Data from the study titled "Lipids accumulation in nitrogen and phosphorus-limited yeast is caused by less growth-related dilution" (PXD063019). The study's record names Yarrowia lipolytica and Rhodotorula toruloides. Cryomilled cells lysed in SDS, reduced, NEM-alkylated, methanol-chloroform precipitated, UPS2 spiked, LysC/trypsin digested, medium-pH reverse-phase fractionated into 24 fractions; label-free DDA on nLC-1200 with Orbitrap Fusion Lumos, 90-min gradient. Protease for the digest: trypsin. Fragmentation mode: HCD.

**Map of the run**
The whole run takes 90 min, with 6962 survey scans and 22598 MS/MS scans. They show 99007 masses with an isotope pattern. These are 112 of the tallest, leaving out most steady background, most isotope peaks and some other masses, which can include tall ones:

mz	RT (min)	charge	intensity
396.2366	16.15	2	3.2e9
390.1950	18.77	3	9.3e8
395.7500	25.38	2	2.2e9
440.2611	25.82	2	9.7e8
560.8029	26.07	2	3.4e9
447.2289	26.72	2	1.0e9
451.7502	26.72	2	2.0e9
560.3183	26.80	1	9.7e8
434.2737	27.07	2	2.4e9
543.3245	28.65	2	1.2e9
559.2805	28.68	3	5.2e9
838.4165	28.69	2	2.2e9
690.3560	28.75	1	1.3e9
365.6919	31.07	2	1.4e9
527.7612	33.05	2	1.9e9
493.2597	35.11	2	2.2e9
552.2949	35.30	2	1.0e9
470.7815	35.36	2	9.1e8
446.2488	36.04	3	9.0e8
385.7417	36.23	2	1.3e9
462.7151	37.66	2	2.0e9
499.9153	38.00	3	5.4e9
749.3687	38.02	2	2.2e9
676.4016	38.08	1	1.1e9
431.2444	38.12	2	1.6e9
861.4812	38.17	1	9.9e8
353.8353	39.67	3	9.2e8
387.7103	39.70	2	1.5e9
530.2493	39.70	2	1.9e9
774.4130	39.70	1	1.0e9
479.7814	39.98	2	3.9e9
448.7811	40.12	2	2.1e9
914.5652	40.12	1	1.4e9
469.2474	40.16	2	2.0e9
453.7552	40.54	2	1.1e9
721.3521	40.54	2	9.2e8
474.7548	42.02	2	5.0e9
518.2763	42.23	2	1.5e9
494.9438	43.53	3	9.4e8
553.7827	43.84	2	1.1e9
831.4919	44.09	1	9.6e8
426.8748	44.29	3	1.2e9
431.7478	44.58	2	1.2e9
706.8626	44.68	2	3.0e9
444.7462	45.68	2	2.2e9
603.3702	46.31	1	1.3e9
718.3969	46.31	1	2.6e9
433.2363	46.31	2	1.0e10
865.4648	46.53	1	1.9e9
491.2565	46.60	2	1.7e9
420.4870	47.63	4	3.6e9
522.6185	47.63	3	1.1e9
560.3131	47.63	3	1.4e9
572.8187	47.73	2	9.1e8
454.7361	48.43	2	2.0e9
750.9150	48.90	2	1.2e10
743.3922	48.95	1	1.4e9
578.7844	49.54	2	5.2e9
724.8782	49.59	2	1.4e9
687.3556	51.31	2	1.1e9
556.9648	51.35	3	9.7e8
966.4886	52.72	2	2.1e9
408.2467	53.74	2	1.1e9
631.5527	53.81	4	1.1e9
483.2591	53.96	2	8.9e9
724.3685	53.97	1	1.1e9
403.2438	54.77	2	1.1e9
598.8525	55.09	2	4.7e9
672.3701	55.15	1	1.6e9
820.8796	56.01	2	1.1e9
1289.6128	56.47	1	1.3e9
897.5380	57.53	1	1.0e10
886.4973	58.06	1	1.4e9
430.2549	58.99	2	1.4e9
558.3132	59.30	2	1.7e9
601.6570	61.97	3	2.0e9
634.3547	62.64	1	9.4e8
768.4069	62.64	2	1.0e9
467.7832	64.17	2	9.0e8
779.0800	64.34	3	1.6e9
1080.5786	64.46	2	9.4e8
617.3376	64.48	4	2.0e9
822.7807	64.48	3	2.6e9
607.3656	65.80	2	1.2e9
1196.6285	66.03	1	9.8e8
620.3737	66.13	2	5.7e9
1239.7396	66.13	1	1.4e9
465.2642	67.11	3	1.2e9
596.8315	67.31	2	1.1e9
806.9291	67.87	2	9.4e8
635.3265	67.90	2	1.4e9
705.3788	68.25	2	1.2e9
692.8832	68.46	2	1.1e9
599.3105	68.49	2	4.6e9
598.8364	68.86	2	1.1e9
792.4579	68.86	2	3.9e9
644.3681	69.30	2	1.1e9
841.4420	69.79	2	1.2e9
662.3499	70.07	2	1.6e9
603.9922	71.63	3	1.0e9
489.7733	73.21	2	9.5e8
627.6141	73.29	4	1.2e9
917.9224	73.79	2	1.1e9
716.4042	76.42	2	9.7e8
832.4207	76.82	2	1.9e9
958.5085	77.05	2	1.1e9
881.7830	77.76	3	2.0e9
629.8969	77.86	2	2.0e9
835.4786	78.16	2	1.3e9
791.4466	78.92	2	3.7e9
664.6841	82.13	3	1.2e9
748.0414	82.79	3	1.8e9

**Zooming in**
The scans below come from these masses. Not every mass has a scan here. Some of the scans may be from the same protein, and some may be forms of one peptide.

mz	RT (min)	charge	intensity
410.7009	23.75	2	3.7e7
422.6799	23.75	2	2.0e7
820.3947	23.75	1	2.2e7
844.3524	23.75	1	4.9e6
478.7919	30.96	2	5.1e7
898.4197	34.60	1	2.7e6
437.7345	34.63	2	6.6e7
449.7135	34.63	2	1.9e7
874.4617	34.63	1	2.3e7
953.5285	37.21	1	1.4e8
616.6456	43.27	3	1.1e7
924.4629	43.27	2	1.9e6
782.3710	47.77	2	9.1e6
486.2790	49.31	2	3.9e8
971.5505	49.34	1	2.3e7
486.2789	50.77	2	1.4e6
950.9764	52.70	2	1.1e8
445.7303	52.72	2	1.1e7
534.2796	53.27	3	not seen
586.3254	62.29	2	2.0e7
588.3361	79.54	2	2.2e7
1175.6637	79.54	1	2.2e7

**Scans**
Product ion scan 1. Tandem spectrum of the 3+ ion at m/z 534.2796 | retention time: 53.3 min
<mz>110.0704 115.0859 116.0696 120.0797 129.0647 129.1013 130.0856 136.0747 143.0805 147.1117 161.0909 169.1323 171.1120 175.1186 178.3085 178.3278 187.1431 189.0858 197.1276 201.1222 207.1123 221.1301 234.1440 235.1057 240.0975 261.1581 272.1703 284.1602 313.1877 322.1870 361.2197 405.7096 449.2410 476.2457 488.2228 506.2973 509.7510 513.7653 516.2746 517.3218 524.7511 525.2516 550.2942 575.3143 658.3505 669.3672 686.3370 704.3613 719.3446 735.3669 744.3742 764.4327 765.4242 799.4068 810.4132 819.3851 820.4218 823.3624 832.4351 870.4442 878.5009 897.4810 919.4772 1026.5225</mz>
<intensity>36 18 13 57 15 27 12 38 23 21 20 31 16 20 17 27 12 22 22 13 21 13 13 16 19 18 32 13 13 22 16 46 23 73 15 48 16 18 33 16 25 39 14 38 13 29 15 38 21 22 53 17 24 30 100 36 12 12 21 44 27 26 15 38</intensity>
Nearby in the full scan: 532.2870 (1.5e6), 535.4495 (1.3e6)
Ion assignments: b2+ at 171.11, y1+ at 175.12, y3+ at 361.22, b8++ at 449.24, y4+ at 476.25, b9++ at 513.77, y5+ at 575.31, y11++ at 658.35, b6+ at 669.37, y6+ at 704.36, y13-H2O++ at 735.37, y13++ at 744.37, b7-H2O+ at 764.43, b7-NH3+ at 765.42, y7+ at 819.39, b8+ at 897.48, b9+ at 1026.52
Candidate: LGDRLNLDEVDVSR [almost certain, 99%]
Protein: P-loop containing nucleoside triphosphate hydrolase protein (AAT19DRAFT_12707, A0A2T0AH11)

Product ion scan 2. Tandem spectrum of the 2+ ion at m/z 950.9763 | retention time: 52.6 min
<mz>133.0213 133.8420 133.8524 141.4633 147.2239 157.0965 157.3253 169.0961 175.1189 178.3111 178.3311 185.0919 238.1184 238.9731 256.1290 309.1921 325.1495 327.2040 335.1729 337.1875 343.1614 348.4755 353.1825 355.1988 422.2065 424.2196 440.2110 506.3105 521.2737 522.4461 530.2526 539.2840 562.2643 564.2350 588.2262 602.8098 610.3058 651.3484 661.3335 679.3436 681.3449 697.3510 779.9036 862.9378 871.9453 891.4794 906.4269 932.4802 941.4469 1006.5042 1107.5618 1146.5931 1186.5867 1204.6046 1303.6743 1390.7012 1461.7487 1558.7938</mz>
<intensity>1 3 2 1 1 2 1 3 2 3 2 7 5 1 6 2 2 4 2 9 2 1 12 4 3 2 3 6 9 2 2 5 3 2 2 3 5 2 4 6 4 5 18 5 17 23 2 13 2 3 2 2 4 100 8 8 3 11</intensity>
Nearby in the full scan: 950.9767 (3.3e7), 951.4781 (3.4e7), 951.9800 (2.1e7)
Ion assignments: internal PS-CO at 157.10, internal AP at 169.10, internal PS at 185.09, b3-H2O+ at 238.12, b3+ at 256.13, b4-H2O+ at 325.15, b4+ at 343.16, internal APSP at 353.18, internal PASV at 355.20, b5-H2O+ at 422.21, b5+ at 440.21, internal PSPASV at 539.28, y12++ at 602.81, y6+ at 610.31, b8-H2O+ at 679.34, y7+ at 681.34, b8+ at 697.35, y16++ at 779.90, y18-H2O++ at 862.94, y18++ at 871.95, y9+ at 891.48, y10+ at 1006.50, y11+ at 1107.56, y12-H2O+ at 1186.59, y12+ at 1204.60, y13+ at 1303.67, y14+ at 1390.70, y15+ at 1461.75, y16+ at 1558.79
Candidate: SAPSPASVPTDPLASTSTSK [almost certain, 99%]
Protein: RNA polymerase II-associated protein 3 (AAT19DRAFT_11080, A0A2S9ZX58)

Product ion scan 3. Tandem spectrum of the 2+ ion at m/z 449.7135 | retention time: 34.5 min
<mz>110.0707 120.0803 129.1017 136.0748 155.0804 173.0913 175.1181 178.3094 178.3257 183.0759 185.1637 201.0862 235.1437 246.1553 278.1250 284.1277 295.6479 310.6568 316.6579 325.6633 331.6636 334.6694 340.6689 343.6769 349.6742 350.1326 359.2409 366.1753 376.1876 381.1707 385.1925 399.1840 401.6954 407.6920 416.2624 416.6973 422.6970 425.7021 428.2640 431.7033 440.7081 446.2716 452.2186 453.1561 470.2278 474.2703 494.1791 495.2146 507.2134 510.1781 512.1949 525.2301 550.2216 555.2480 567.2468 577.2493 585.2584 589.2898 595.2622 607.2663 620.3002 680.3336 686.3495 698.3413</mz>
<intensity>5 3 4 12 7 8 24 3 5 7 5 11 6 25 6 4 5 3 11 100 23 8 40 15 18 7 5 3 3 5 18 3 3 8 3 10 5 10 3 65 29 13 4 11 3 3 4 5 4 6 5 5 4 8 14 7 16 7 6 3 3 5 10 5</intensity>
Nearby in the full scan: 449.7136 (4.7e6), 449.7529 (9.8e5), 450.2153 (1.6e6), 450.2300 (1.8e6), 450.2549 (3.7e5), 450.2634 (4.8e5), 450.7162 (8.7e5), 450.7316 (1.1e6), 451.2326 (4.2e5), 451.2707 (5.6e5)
Ion assignments: a2+ at 173.09, y1+ at 175.12, b2-H2O+ at 183.08, b2+ at 201.09, y2+ at 246.16, y5-H2O++ at 284.13, y6-H2O++ at 340.67, y6++ at 349.67, y3+ at 359.24, y7-H2O++ at 376.19, y7++ at 385.19, y4-H2O+ at 428.26, p-H2O++ at 440.71, y4+ at 446.27, b4+ at 453.16, y5-H2O+ at 567.25, y5+ at 585.26, y6-H2O+ at 680.33, y6+ at 698.34
Candidate: EAIDSLAR, carrying an aluminium ion in place of three protons (+23.958 Da) at an undetermined site [highly likely, 90%]
Protein: Eukaryotic translation initiation factor 3 subunit K (FGENESH: predicted gene_16.28, A0A0K3CV10)

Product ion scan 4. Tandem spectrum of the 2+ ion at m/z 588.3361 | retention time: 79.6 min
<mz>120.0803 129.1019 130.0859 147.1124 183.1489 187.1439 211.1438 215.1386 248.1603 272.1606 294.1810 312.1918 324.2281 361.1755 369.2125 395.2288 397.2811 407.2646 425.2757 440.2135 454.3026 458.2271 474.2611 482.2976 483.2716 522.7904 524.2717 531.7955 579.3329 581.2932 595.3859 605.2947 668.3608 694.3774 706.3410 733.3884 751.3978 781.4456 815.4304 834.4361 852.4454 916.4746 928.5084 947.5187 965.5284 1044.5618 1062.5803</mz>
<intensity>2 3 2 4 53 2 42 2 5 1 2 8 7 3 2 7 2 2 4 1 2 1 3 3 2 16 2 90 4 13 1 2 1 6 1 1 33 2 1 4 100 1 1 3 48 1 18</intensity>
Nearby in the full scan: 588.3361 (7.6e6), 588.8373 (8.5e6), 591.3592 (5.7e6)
Ion assignments: immonium F at 120.08, y1-H2O+ at 129.10, y1-NH3+ at 130.09, y1+ at 147.11, a2+ at 183.15, internal IT-CO at 187.14, b2+ at 211.14, internal IT at 215.14, y2+ at 248.16, internal ITG at 272.16, internal PIT-H2O at 294.18, internal PIT at 312.19, b3+ at 324.23, internal PITG at 369.21, y3+ at 395.23, a4+ at 397.28, b4-H2O+ at 407.26, b4+ at 425.28, a5+ at 454.30, y9-H2O++ at 474.26, b5+ at 482.30, y9++ at 483.27, y10-H2O++ at 522.79, y4+ at 524.27, y10++ at 531.80, p-H2O++ at 579.33, y5+ at 581.29, b6+ at 595.39, y6+ at 694.38, y7-H2O+ at 733.39, y7+ at 751.40, b8+ at 781.45, y8-H2O+ at 834.44, y8+ at 852.45, b9+ at 928.51, y9-H2O+ at 947.52, y9+ at 965.53, y10+ at 1062.58
Candidate: LPITGLGEFTK [almost certain, 99%]
Protein: Aspartate aminotransferase (Rt10032_c05g2275, A0A511KD06)

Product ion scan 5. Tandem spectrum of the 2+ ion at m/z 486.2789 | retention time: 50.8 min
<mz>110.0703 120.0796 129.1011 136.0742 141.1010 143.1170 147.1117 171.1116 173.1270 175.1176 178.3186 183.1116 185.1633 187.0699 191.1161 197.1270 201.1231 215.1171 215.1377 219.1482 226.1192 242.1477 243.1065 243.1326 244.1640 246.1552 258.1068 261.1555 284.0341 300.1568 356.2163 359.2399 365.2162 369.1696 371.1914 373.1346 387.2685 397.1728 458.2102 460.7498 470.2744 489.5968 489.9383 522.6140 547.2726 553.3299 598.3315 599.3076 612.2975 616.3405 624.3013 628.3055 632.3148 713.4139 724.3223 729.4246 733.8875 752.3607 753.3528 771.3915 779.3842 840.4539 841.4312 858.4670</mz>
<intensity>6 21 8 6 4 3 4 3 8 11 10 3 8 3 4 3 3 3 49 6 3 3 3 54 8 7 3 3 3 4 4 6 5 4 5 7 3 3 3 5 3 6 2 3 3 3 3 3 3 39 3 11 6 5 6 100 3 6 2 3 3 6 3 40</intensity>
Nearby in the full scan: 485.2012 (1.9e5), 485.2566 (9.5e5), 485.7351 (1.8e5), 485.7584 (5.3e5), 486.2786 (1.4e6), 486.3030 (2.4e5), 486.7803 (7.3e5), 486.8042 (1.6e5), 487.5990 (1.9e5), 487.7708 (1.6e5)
Ion assignments: y1+ at 175.12, a2+ at 215.14, internal QL at 242.15, b2+ at 243.13, y2+ at 246.16, internal EQ at 258.11, y5-NH3++ at 300.16, b3+ at 356.22, y3+ at 359.24, y6++ at 365.22, internal IEQ at 371.19, y4-NH3+ at 470.27, y5-H2O+ at 598.33, y5+ at 616.34, y6+ at 729.42, y7-H2O+ at 840.45, y7+ at 858.47
Candidate: IEIEQLAR [more likely than not, 75%]; or IEIEQAIR [less likely, 5%]
Protein: Eukaryotic translation initiation factor 3 subunit K (FGENESH: predicted gene_16.28, A0A0K3CV10), if the peptide is right

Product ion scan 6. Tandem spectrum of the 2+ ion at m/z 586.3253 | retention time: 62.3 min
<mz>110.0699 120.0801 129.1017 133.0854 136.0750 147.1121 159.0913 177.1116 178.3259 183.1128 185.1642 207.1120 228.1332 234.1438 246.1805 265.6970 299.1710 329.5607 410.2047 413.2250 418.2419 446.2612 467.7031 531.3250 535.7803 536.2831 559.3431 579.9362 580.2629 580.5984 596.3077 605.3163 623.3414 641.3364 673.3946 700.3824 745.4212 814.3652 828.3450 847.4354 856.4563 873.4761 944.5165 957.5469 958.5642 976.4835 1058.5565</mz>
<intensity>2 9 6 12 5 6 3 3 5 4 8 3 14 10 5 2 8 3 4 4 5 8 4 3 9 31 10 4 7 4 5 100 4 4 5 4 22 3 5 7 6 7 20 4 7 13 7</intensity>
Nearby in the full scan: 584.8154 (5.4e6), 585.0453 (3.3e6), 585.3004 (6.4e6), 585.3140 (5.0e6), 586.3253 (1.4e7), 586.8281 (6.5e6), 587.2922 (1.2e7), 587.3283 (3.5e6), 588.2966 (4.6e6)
Ion assignments: y1-H2O+ at 129.10, y1+ at 147.11, immonium W at 159.09, b2+ at 228.13, y2+ at 246.18, b3+ at 299.17, b4-NH3+ at 410.20, y4+ at 446.26, y5+ at 559.34, y6+ at 745.42, y7-NH3+ at 856.46, y7+ at 873.48, y8+ at 944.52, y9+ at 1058.56
Candidate: LNAQWLAEVK [almost certain, 99%]
Protein: Aspartate aminotransferase (Rt10032_c05g2275, A0A511KD06)

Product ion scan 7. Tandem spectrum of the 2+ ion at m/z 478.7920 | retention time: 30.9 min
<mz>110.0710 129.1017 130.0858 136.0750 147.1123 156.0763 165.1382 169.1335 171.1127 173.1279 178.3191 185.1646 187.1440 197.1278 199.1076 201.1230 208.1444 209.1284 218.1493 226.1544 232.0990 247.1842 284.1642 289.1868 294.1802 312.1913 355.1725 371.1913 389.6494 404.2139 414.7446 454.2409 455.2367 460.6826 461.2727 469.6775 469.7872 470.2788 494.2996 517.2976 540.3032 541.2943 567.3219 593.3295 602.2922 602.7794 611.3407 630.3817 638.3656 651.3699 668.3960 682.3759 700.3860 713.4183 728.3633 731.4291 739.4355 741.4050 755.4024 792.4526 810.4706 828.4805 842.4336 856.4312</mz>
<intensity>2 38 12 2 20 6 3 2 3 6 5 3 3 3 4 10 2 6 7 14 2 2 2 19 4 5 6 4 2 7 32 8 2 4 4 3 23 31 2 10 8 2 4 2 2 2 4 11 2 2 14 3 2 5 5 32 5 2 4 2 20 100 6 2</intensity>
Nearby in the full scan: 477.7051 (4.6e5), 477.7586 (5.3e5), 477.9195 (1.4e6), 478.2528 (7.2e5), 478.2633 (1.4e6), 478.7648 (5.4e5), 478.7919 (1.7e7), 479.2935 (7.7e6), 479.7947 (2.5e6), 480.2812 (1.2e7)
Ion assignments: y1-H2O+ at 129.10, y1-NH3+ at 130.09, y1+ at 147.11, internal PT-CO at 171.11, internal PT at 199.11, y2-NH3+ at 201.12, b2-H2O+ at 208.14, b2-NH3+ at 209.13, y2+ at 218.15, b2+ at 226.15, y3+ at 289.19, internal PTL-H2O at 294.18, internal PTL at 312.19, internal LDAA at 371.19, y4+ at 404.21, y8++ at 414.74, p-H2O++ at 469.79, p-NH3++ at 470.28, y5+ at 517.30, internal PTLLD at 540.30, internal PTLLDA at 611.34, y6+ at 630.38, b6-NH3+ at 651.37, b6+ at 668.40, y7-H2O+ at 713.42, y7+ at 731.43, b7+ at 739.44, b8+ at 810.47, y8+ at 828.48
Candidate: KPTLLDAAK [almost certain, 99%]
Protein: Cytochrome c oxidase assembly protein COX20, mitochondrial (FGENESH: predicted gene_14.169, A0A0K3CP41)

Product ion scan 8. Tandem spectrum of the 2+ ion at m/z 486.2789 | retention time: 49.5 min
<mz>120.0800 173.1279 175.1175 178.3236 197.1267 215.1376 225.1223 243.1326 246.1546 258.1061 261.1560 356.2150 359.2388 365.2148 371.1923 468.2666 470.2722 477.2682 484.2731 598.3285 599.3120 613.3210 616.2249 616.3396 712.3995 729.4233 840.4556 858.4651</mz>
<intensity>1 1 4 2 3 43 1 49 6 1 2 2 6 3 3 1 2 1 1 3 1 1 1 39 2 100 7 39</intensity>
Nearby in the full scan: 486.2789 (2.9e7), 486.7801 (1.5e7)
Ion assignments: y1+ at 175.12, a2+ at 215.14, b2-H2O+ at 225.12, b2+ at 243.13, y2+ at 246.15, internal EQ at 258.11, b3+ at 356.22, y3+ at 359.24, y6++ at 365.21, internal IEQ at 371.19, y4-NH3+ at 470.27, p-H2O++ at 477.27, internal IEQL at 484.27, y5-H2O+ at 598.33, y5-NH3+ at 599.31, b5+ at 613.32, y5+ at 616.34, y6-NH3+ at 712.40, y6+ at 729.42, y7-H2O+ at 840.46, y7+ at 858.47
Candidate: IEIEQLAR [highly likely, 90%]; or IEIEQAIR [less likely, 5%]
Protein: Eukaryotic translation initiation factor 3 subunit K (FGENESH: predicted gene_16.28, A0A0K3CV10)

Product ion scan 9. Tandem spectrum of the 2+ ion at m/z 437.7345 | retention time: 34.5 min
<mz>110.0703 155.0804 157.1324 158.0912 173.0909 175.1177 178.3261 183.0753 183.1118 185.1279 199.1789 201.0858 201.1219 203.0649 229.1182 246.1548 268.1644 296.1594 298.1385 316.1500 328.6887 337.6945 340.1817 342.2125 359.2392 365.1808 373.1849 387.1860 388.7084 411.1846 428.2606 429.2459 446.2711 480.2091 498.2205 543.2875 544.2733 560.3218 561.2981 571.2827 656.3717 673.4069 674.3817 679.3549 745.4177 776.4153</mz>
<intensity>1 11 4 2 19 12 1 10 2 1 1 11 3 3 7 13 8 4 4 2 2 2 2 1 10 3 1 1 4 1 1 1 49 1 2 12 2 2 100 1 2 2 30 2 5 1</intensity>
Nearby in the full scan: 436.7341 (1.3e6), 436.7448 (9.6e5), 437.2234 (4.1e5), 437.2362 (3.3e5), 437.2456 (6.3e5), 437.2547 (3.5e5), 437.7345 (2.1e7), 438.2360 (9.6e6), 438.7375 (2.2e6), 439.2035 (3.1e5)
Against scan 3, the neutral mass is about 23.96 Da lighter. The peaks in common include that scan's b2+, y1+, y2+, y3+ and y4+. Moved by the same mass, divided by the ion's charge: scan 3's y5+ to 561.30, y6+ to 674.38, y6++ to 337.69.
Ion assignments: internal AI-CO at 157.13, y1-NH3+ at 158.09, a2+ at 173.09, y1+ at 175.12, b2-H2O+ at 183.08, internal SL-H2O at 183.11, internal AI at 185.13, b2+ at 201.09, internal SL at 201.12, internal DS at 203.06, internal ID at 229.12, y2+ at 246.15, b3-H2O+ at 296.16, internal IDS-H2O at 298.14, internal IDS at 316.15, y6-H2O++ at 328.69, y6++ at 337.69, y3-NH3+ at 342.21, y3+ at 359.24, internal AIDS at 387.19, b4-H2O+ at 411.18, y4-H2O+ at 428.26, y4-NH3+ at 429.25, y4+ at 446.27, b5-H2O+ at 498.22, y5-H2O+ at 543.29, y5-NH3+ at 544.27, y5+ at 561.30, y6-H2O+ at 656.37, y6+ at 674.38, y7+ at 745.42
Candidate: EAIDSLAR [almost certain, 99%]
Protein: Eukaryotic translation initiation factor 3 subunit K (FGENESH: predicted gene_16.28, A0A0K3CV10)

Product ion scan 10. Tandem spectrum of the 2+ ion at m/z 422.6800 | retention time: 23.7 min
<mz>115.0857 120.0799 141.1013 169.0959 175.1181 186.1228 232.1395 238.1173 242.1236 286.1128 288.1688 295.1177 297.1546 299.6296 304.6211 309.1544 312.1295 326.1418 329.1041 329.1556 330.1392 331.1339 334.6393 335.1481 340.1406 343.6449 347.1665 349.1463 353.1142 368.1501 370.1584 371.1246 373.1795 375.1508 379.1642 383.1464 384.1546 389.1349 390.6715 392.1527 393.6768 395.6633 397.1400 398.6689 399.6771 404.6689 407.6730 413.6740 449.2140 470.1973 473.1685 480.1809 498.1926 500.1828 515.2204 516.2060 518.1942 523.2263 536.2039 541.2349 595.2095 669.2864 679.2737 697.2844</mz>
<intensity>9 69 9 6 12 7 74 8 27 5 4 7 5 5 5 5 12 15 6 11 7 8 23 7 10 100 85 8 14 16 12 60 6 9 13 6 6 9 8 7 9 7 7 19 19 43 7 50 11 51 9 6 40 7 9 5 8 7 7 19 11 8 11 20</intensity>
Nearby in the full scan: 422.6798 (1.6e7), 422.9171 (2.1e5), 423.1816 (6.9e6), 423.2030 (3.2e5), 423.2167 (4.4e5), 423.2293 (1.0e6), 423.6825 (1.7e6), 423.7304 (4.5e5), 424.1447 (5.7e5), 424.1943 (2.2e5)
Ion assignments: immonium F at 120.08, internal AP-CO at 141.10, internal AP at 169.10, y1+ at 175.12, y2+ at 232.14, b3-H2O+ at 238.12, y5-H2O++ at 286.11, y5++ at 295.12, b4-H2O+ at 309.15, y6-H2O++ at 334.64, y6++ at 343.64, y3-H2O+ at 353.11, y7-H2O++ at 370.16, y3+ at 371.12, y7++ at 379.16, p-H2O++ at 413.67, y4-H2O+ at 500.18, y4+ at 518.19, b6-H2O+ at 595.21
Candidate: SAPAFDGR + an aluminium ion in place of three protons (+23.958 Da) (site open) [highly likely, 90%]
Protein: Eukaryotic translation initiation factor 3 subunit K (FGENESH: predicted gene_16.28, A0A0K3CV10)

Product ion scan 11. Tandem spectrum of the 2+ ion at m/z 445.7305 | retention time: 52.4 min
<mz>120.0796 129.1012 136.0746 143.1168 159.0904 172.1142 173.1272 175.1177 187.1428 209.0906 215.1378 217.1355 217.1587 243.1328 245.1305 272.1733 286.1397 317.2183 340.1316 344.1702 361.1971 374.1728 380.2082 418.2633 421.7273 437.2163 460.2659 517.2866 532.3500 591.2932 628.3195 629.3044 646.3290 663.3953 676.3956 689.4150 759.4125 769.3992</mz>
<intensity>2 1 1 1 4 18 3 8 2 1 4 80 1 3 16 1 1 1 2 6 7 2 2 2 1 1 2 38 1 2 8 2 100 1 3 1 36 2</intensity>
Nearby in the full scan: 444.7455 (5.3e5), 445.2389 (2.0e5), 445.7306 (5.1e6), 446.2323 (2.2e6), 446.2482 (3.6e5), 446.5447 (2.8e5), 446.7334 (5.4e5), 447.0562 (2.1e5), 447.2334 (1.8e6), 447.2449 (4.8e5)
Ion assignments: immonium W at 159.09, y1+ at 175.12, internal LE-CO at 215.14, a2+ at 217.14, internal LE at 243.13, b2+ at 245.13, internal EGV at 286.14, y2-NH3+ at 344.17, y2+ at 361.20, b3+ at 374.17, y6++ at 380.21, p-NH3++ at 437.22, y3+ at 460.27, y4+ at 517.29, y5-H2O+ at 628.32, y5-NH3+ at 629.30, y5+ at 646.33, y6+ at 759.41
Candidate: MLEGVWR [almost certain, 99%]
Protein: FGENESH: predicted gene_12.163 protein (FGENESH: predicted gene_12.163, A0A0K3CN73)

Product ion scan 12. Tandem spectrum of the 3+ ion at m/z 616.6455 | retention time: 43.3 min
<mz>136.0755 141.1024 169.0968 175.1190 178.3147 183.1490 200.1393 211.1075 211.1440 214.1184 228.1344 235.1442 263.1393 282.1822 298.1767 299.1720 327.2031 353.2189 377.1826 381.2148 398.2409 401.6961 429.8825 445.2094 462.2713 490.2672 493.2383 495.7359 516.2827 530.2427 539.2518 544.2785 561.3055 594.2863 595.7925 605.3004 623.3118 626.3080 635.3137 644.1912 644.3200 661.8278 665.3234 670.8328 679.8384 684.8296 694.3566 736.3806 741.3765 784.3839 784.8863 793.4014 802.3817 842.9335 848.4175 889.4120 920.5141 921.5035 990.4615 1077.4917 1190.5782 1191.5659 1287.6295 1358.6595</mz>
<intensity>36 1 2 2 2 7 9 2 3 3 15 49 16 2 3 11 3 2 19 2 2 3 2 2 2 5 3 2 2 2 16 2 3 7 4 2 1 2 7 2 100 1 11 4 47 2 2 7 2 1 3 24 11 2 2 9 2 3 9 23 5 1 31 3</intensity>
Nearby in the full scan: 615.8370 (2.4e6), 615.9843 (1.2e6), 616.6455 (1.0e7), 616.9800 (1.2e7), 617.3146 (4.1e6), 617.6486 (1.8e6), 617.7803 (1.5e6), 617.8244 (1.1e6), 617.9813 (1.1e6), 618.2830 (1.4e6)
Ion assignments: immonium Y at 136.08, internal AP-CO at 141.10, internal AP at 169.10, y1+ at 175.12, internal PI-CO at 183.15, internal NL-CO at 200.14, internal PI at 211.14, internal VN at 214.12, internal NL at 228.13, a2+ at 235.14, b2+ at 263.14, internal LAP at 282.18, internal PIS at 298.18, internal NLA at 299.17, internal VNL at 327.20, b3+ at 377.18, internal VNLA at 398.24, y8++ at 401.70, y9++ at 445.21, a4+ at 462.27, b4+ at 490.27, y5+ at 493.24, y10++ at 495.74, y11-H2O++ at 530.24, y11++ at 539.25, b5-NH3+ at 544.28, b5+ at 561.31, y6+ at 594.29, y12++ at 595.79, internal PISTSH at 623.31, y13-H2O++ at 635.31, y13++ at 644.32, y7+ at 665.32, y14-H2O++ at 670.83, y14++ at 679.84, y15++ at 736.38, b16-H2O++ at 784.89, y16++ at 793.40, y8+ at 802.38, y17++ at 842.93, y9+ at 889.41, y10+ at 990.46, y11+ at 1077.49, y12+ at 1190.58, y13+ at 1287.63, y14+ at 1358.66
Candidate: YVNLAPISTSHATSSGSR [almost certain, 99%]
Protein: BY PROTMAP: gi|342318981|gb|EGU10933.1| Organic hydroperoxide resistance protein [Rhodotorula glutinis ATCC 204091] (FGENESH: predicted gene_14.202, A0A0K3CU87)

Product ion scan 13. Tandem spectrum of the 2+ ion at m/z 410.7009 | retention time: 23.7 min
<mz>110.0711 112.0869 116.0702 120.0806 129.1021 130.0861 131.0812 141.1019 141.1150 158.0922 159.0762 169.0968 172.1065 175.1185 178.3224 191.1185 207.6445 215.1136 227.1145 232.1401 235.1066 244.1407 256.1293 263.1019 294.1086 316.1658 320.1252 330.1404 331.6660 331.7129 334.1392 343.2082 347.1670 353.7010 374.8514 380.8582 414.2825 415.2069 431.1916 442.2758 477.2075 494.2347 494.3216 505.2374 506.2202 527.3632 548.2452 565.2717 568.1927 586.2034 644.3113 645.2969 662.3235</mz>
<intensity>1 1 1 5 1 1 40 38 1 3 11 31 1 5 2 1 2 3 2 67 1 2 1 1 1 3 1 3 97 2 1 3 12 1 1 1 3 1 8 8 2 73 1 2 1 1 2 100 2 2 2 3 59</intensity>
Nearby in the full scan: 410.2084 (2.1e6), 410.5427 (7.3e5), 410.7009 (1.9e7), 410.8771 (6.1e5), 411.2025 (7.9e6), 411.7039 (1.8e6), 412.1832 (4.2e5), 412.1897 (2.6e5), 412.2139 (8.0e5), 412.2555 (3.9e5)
Compared with scan 10, this peptide measures about 23.96 Da lighter. Recurring here: scan 10's y1+ and y2+. Moved by the same mass, divided by the ion's charge: that scan's y3+ to 347.17, y4+ to 494.23, y6++ to 331.67.
Ion assignments: immonium R-NH3 at 112.09, immonium F at 120.08, a2+ at 131.08, internal AP-CO at 141.10, y1-NH3+ at 158.09, b2+ at 159.08, internal AP at 169.10, y1+ at 175.12, y2-NH3+ at 215.11, y2+ at 232.14, internal FD-CO at 235.11, b3+ at 256.13, internal FD at 263.10, internal PAF at 316.17, internal FDG at 320.13, y3-NH3+ at 330.14, y6++ at 331.67, internal AFD at 334.14, y3+ at 347.17, internal PAFD at 431.19, y4-NH3+ at 477.21, y4+ at 494.23, y5-NH3+ at 548.25, y5+ at 565.27, y6-H2O+ at 644.31, y6-NH3+ at 645.30, y6+ at 662.32
Candidate: SAPAFDGR [almost certain, 98%]
Protein: Eukaryotic translation initiation factor 3 subunit K (FGENESH: predicted gene_16.28, A0A0K3CV10)

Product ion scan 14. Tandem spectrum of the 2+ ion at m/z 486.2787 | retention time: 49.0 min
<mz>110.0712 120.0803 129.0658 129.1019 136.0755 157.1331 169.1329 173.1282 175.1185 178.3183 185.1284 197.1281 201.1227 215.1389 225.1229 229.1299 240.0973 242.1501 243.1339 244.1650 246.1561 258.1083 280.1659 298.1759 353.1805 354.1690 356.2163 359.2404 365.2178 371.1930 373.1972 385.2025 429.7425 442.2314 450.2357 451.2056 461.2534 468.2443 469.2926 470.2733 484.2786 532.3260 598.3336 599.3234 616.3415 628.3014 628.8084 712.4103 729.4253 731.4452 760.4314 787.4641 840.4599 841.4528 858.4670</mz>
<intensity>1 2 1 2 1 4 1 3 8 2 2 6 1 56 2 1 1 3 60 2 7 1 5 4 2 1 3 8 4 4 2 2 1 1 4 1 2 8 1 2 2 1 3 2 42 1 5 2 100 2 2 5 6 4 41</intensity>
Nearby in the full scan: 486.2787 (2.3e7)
The same precursor as scan 8 and at about the same time. Shared peaks include scan 8's b3+, y1+, y2+, y3+, y5+, y6+, y6++ and y7+.
Ion assignments: internal LA-CO at 157.13, y1+ at 175.12, internal LA at 185.13, a2+ at 215.14, b2-H2O+ at 225.12, y2-NH3+ at 229.13, internal EQ-H2O at 240.10, internal QL at 242.15, b2+ at 243.13, y2+ at 246.16, internal EQ at 258.11, internal IEQ-H2O at 353.18, b3+ at 356.22, y3+ at 359.24, y6++ at 365.22, internal IEQ at 371.19, y7++ at 429.74, internal EQLA at 442.23, y4-NH3+ at 470.27, internal IEQL at 484.28, y5-H2O+ at 598.33, y5+ at 616.34, y6+ at 729.43, y7-H2O+ at 840.46, y7+ at 858.47
Candidate: IEIEQLAR [highly likely, 85%]
Protein: Eukaryotic translation initiation factor 3 subunit K (FGENESH: predicted gene_16.28, A0A0K3CV10)

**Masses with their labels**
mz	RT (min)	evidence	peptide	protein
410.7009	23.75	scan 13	SAPAFDGR	Eukaryotic translation initiation factor 3 subunit K (A0A0K3CV10)
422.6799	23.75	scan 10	SAPAFDGR plus an aluminium ion in place of three protons (+23.958 Da), site not determined	Eukaryotic translation initiation factor 3 subunit K (A0A0K3CV10)
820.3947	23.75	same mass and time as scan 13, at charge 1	SAPAFDGR	Eukaryotic translation initiation factor 3 subunit K (A0A0K3CV10)
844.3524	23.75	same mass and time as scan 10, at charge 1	SAPAFDGR with an aluminium ion in place of three protons (+23.958 Da); the site is not settled	Eukaryotic translation initiation factor 3 subunit K (A0A0K3CV10)
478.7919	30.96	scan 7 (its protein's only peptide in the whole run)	KPTLLDAAK	Cytochrome c oxidase assembly protein COX20, mitochondrial (A0A0K3CP41) (rests on one peptide)
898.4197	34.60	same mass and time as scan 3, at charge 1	EAIDSLAR and an aluminium ion in place of three protons (+23.958 Da), position not fixed by the fragments	Eukaryotic translation initiation factor 3 subunit K (A0A0K3CV10)
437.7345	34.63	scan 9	EAIDSLAR	Eukaryotic translation initiation factor 3 subunit K (A0A0K3CV10)
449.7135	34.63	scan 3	EAIDSLAR and an aluminium ion in place of three protons (+23.958 Da), position not fixed by the fragments	Eukaryotic translation initiation factor 3 subunit K (A0A0K3CV10)
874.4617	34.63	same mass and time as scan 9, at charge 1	EAIDSLAR	Eukaryotic translation initiation factor 3 subunit K (A0A0K3CV10)
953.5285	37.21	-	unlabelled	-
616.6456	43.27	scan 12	YVNLAPISTSHATSSGSR	BY PROTMAP: gi|342318981|gb|EGU10933.1| Organic hydroperoxide resistance protein [Rhodotorula glutinis ATCC 204091] (A0A0K3CU87)
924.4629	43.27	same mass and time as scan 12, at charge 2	YVNLAPISTSHATSSGSR	BY PROTMAP: gi|342318981|gb|EGU10933.1| Organic hydroperoxide resistance protein [Rhodotorula glutinis ATCC 204091] (A0A0K3CU87)
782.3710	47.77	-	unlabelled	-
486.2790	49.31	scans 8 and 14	IEIEQLAR	Eukaryotic translation initiation factor 3 subunit K (A0A0K3CV10)
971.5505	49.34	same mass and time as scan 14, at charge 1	IEIEQLAR	Eukaryotic translation initiation factor 3 subunit K (A0A0K3CV10)
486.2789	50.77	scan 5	IEIEQLAR (uncertain)	Eukaryotic translation initiation factor 3 subunit K (A0A0K3CV10), if the peptide is right
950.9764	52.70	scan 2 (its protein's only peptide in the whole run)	SAPSPASVPTDPLASTSTSK	RNA polymerase II-associated protein 3 (A0A2S9ZX58) (rests on one peptide)
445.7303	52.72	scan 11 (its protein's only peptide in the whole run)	MLEGVWR	FGENESH: predicted gene_12.163 protein (A0A0K3CN73) (rests on one peptide)
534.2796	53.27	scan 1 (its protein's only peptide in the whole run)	LGDRLNLDEVDVSR	P-loop containing nucleoside triphosphate hydrolase protein (A0A2T0AH11) (rests on one peptide)
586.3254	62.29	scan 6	LNAQWLAEVK	Aspartate aminotransferase (A0A511KD06)
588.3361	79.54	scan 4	LPITGLGEFTK	Aspartate aminotransferase (A0A511KD06)
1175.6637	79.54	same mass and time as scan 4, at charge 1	LPITGLGEFTK	Aspartate aminotransferase (A0A511KD06)

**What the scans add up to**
- Scans 3, 8, 9, 10, 13 and 14: 3 peptides of Eukaryotic translation initiation factor 3 subunit K (FGENESH: predicted gene_16.28, A0A0K3CV10). These scans cover residues 173-188 and 256-263 of its 270 residues. Scan 5 may belong here too.
- Scans 4 and 6: 2 peptides of Aspartate aminotransferase (Rt10032_c05g2275, A0A511KD06). These scans cover residues 89-99 and 328-337 of its 425 residues.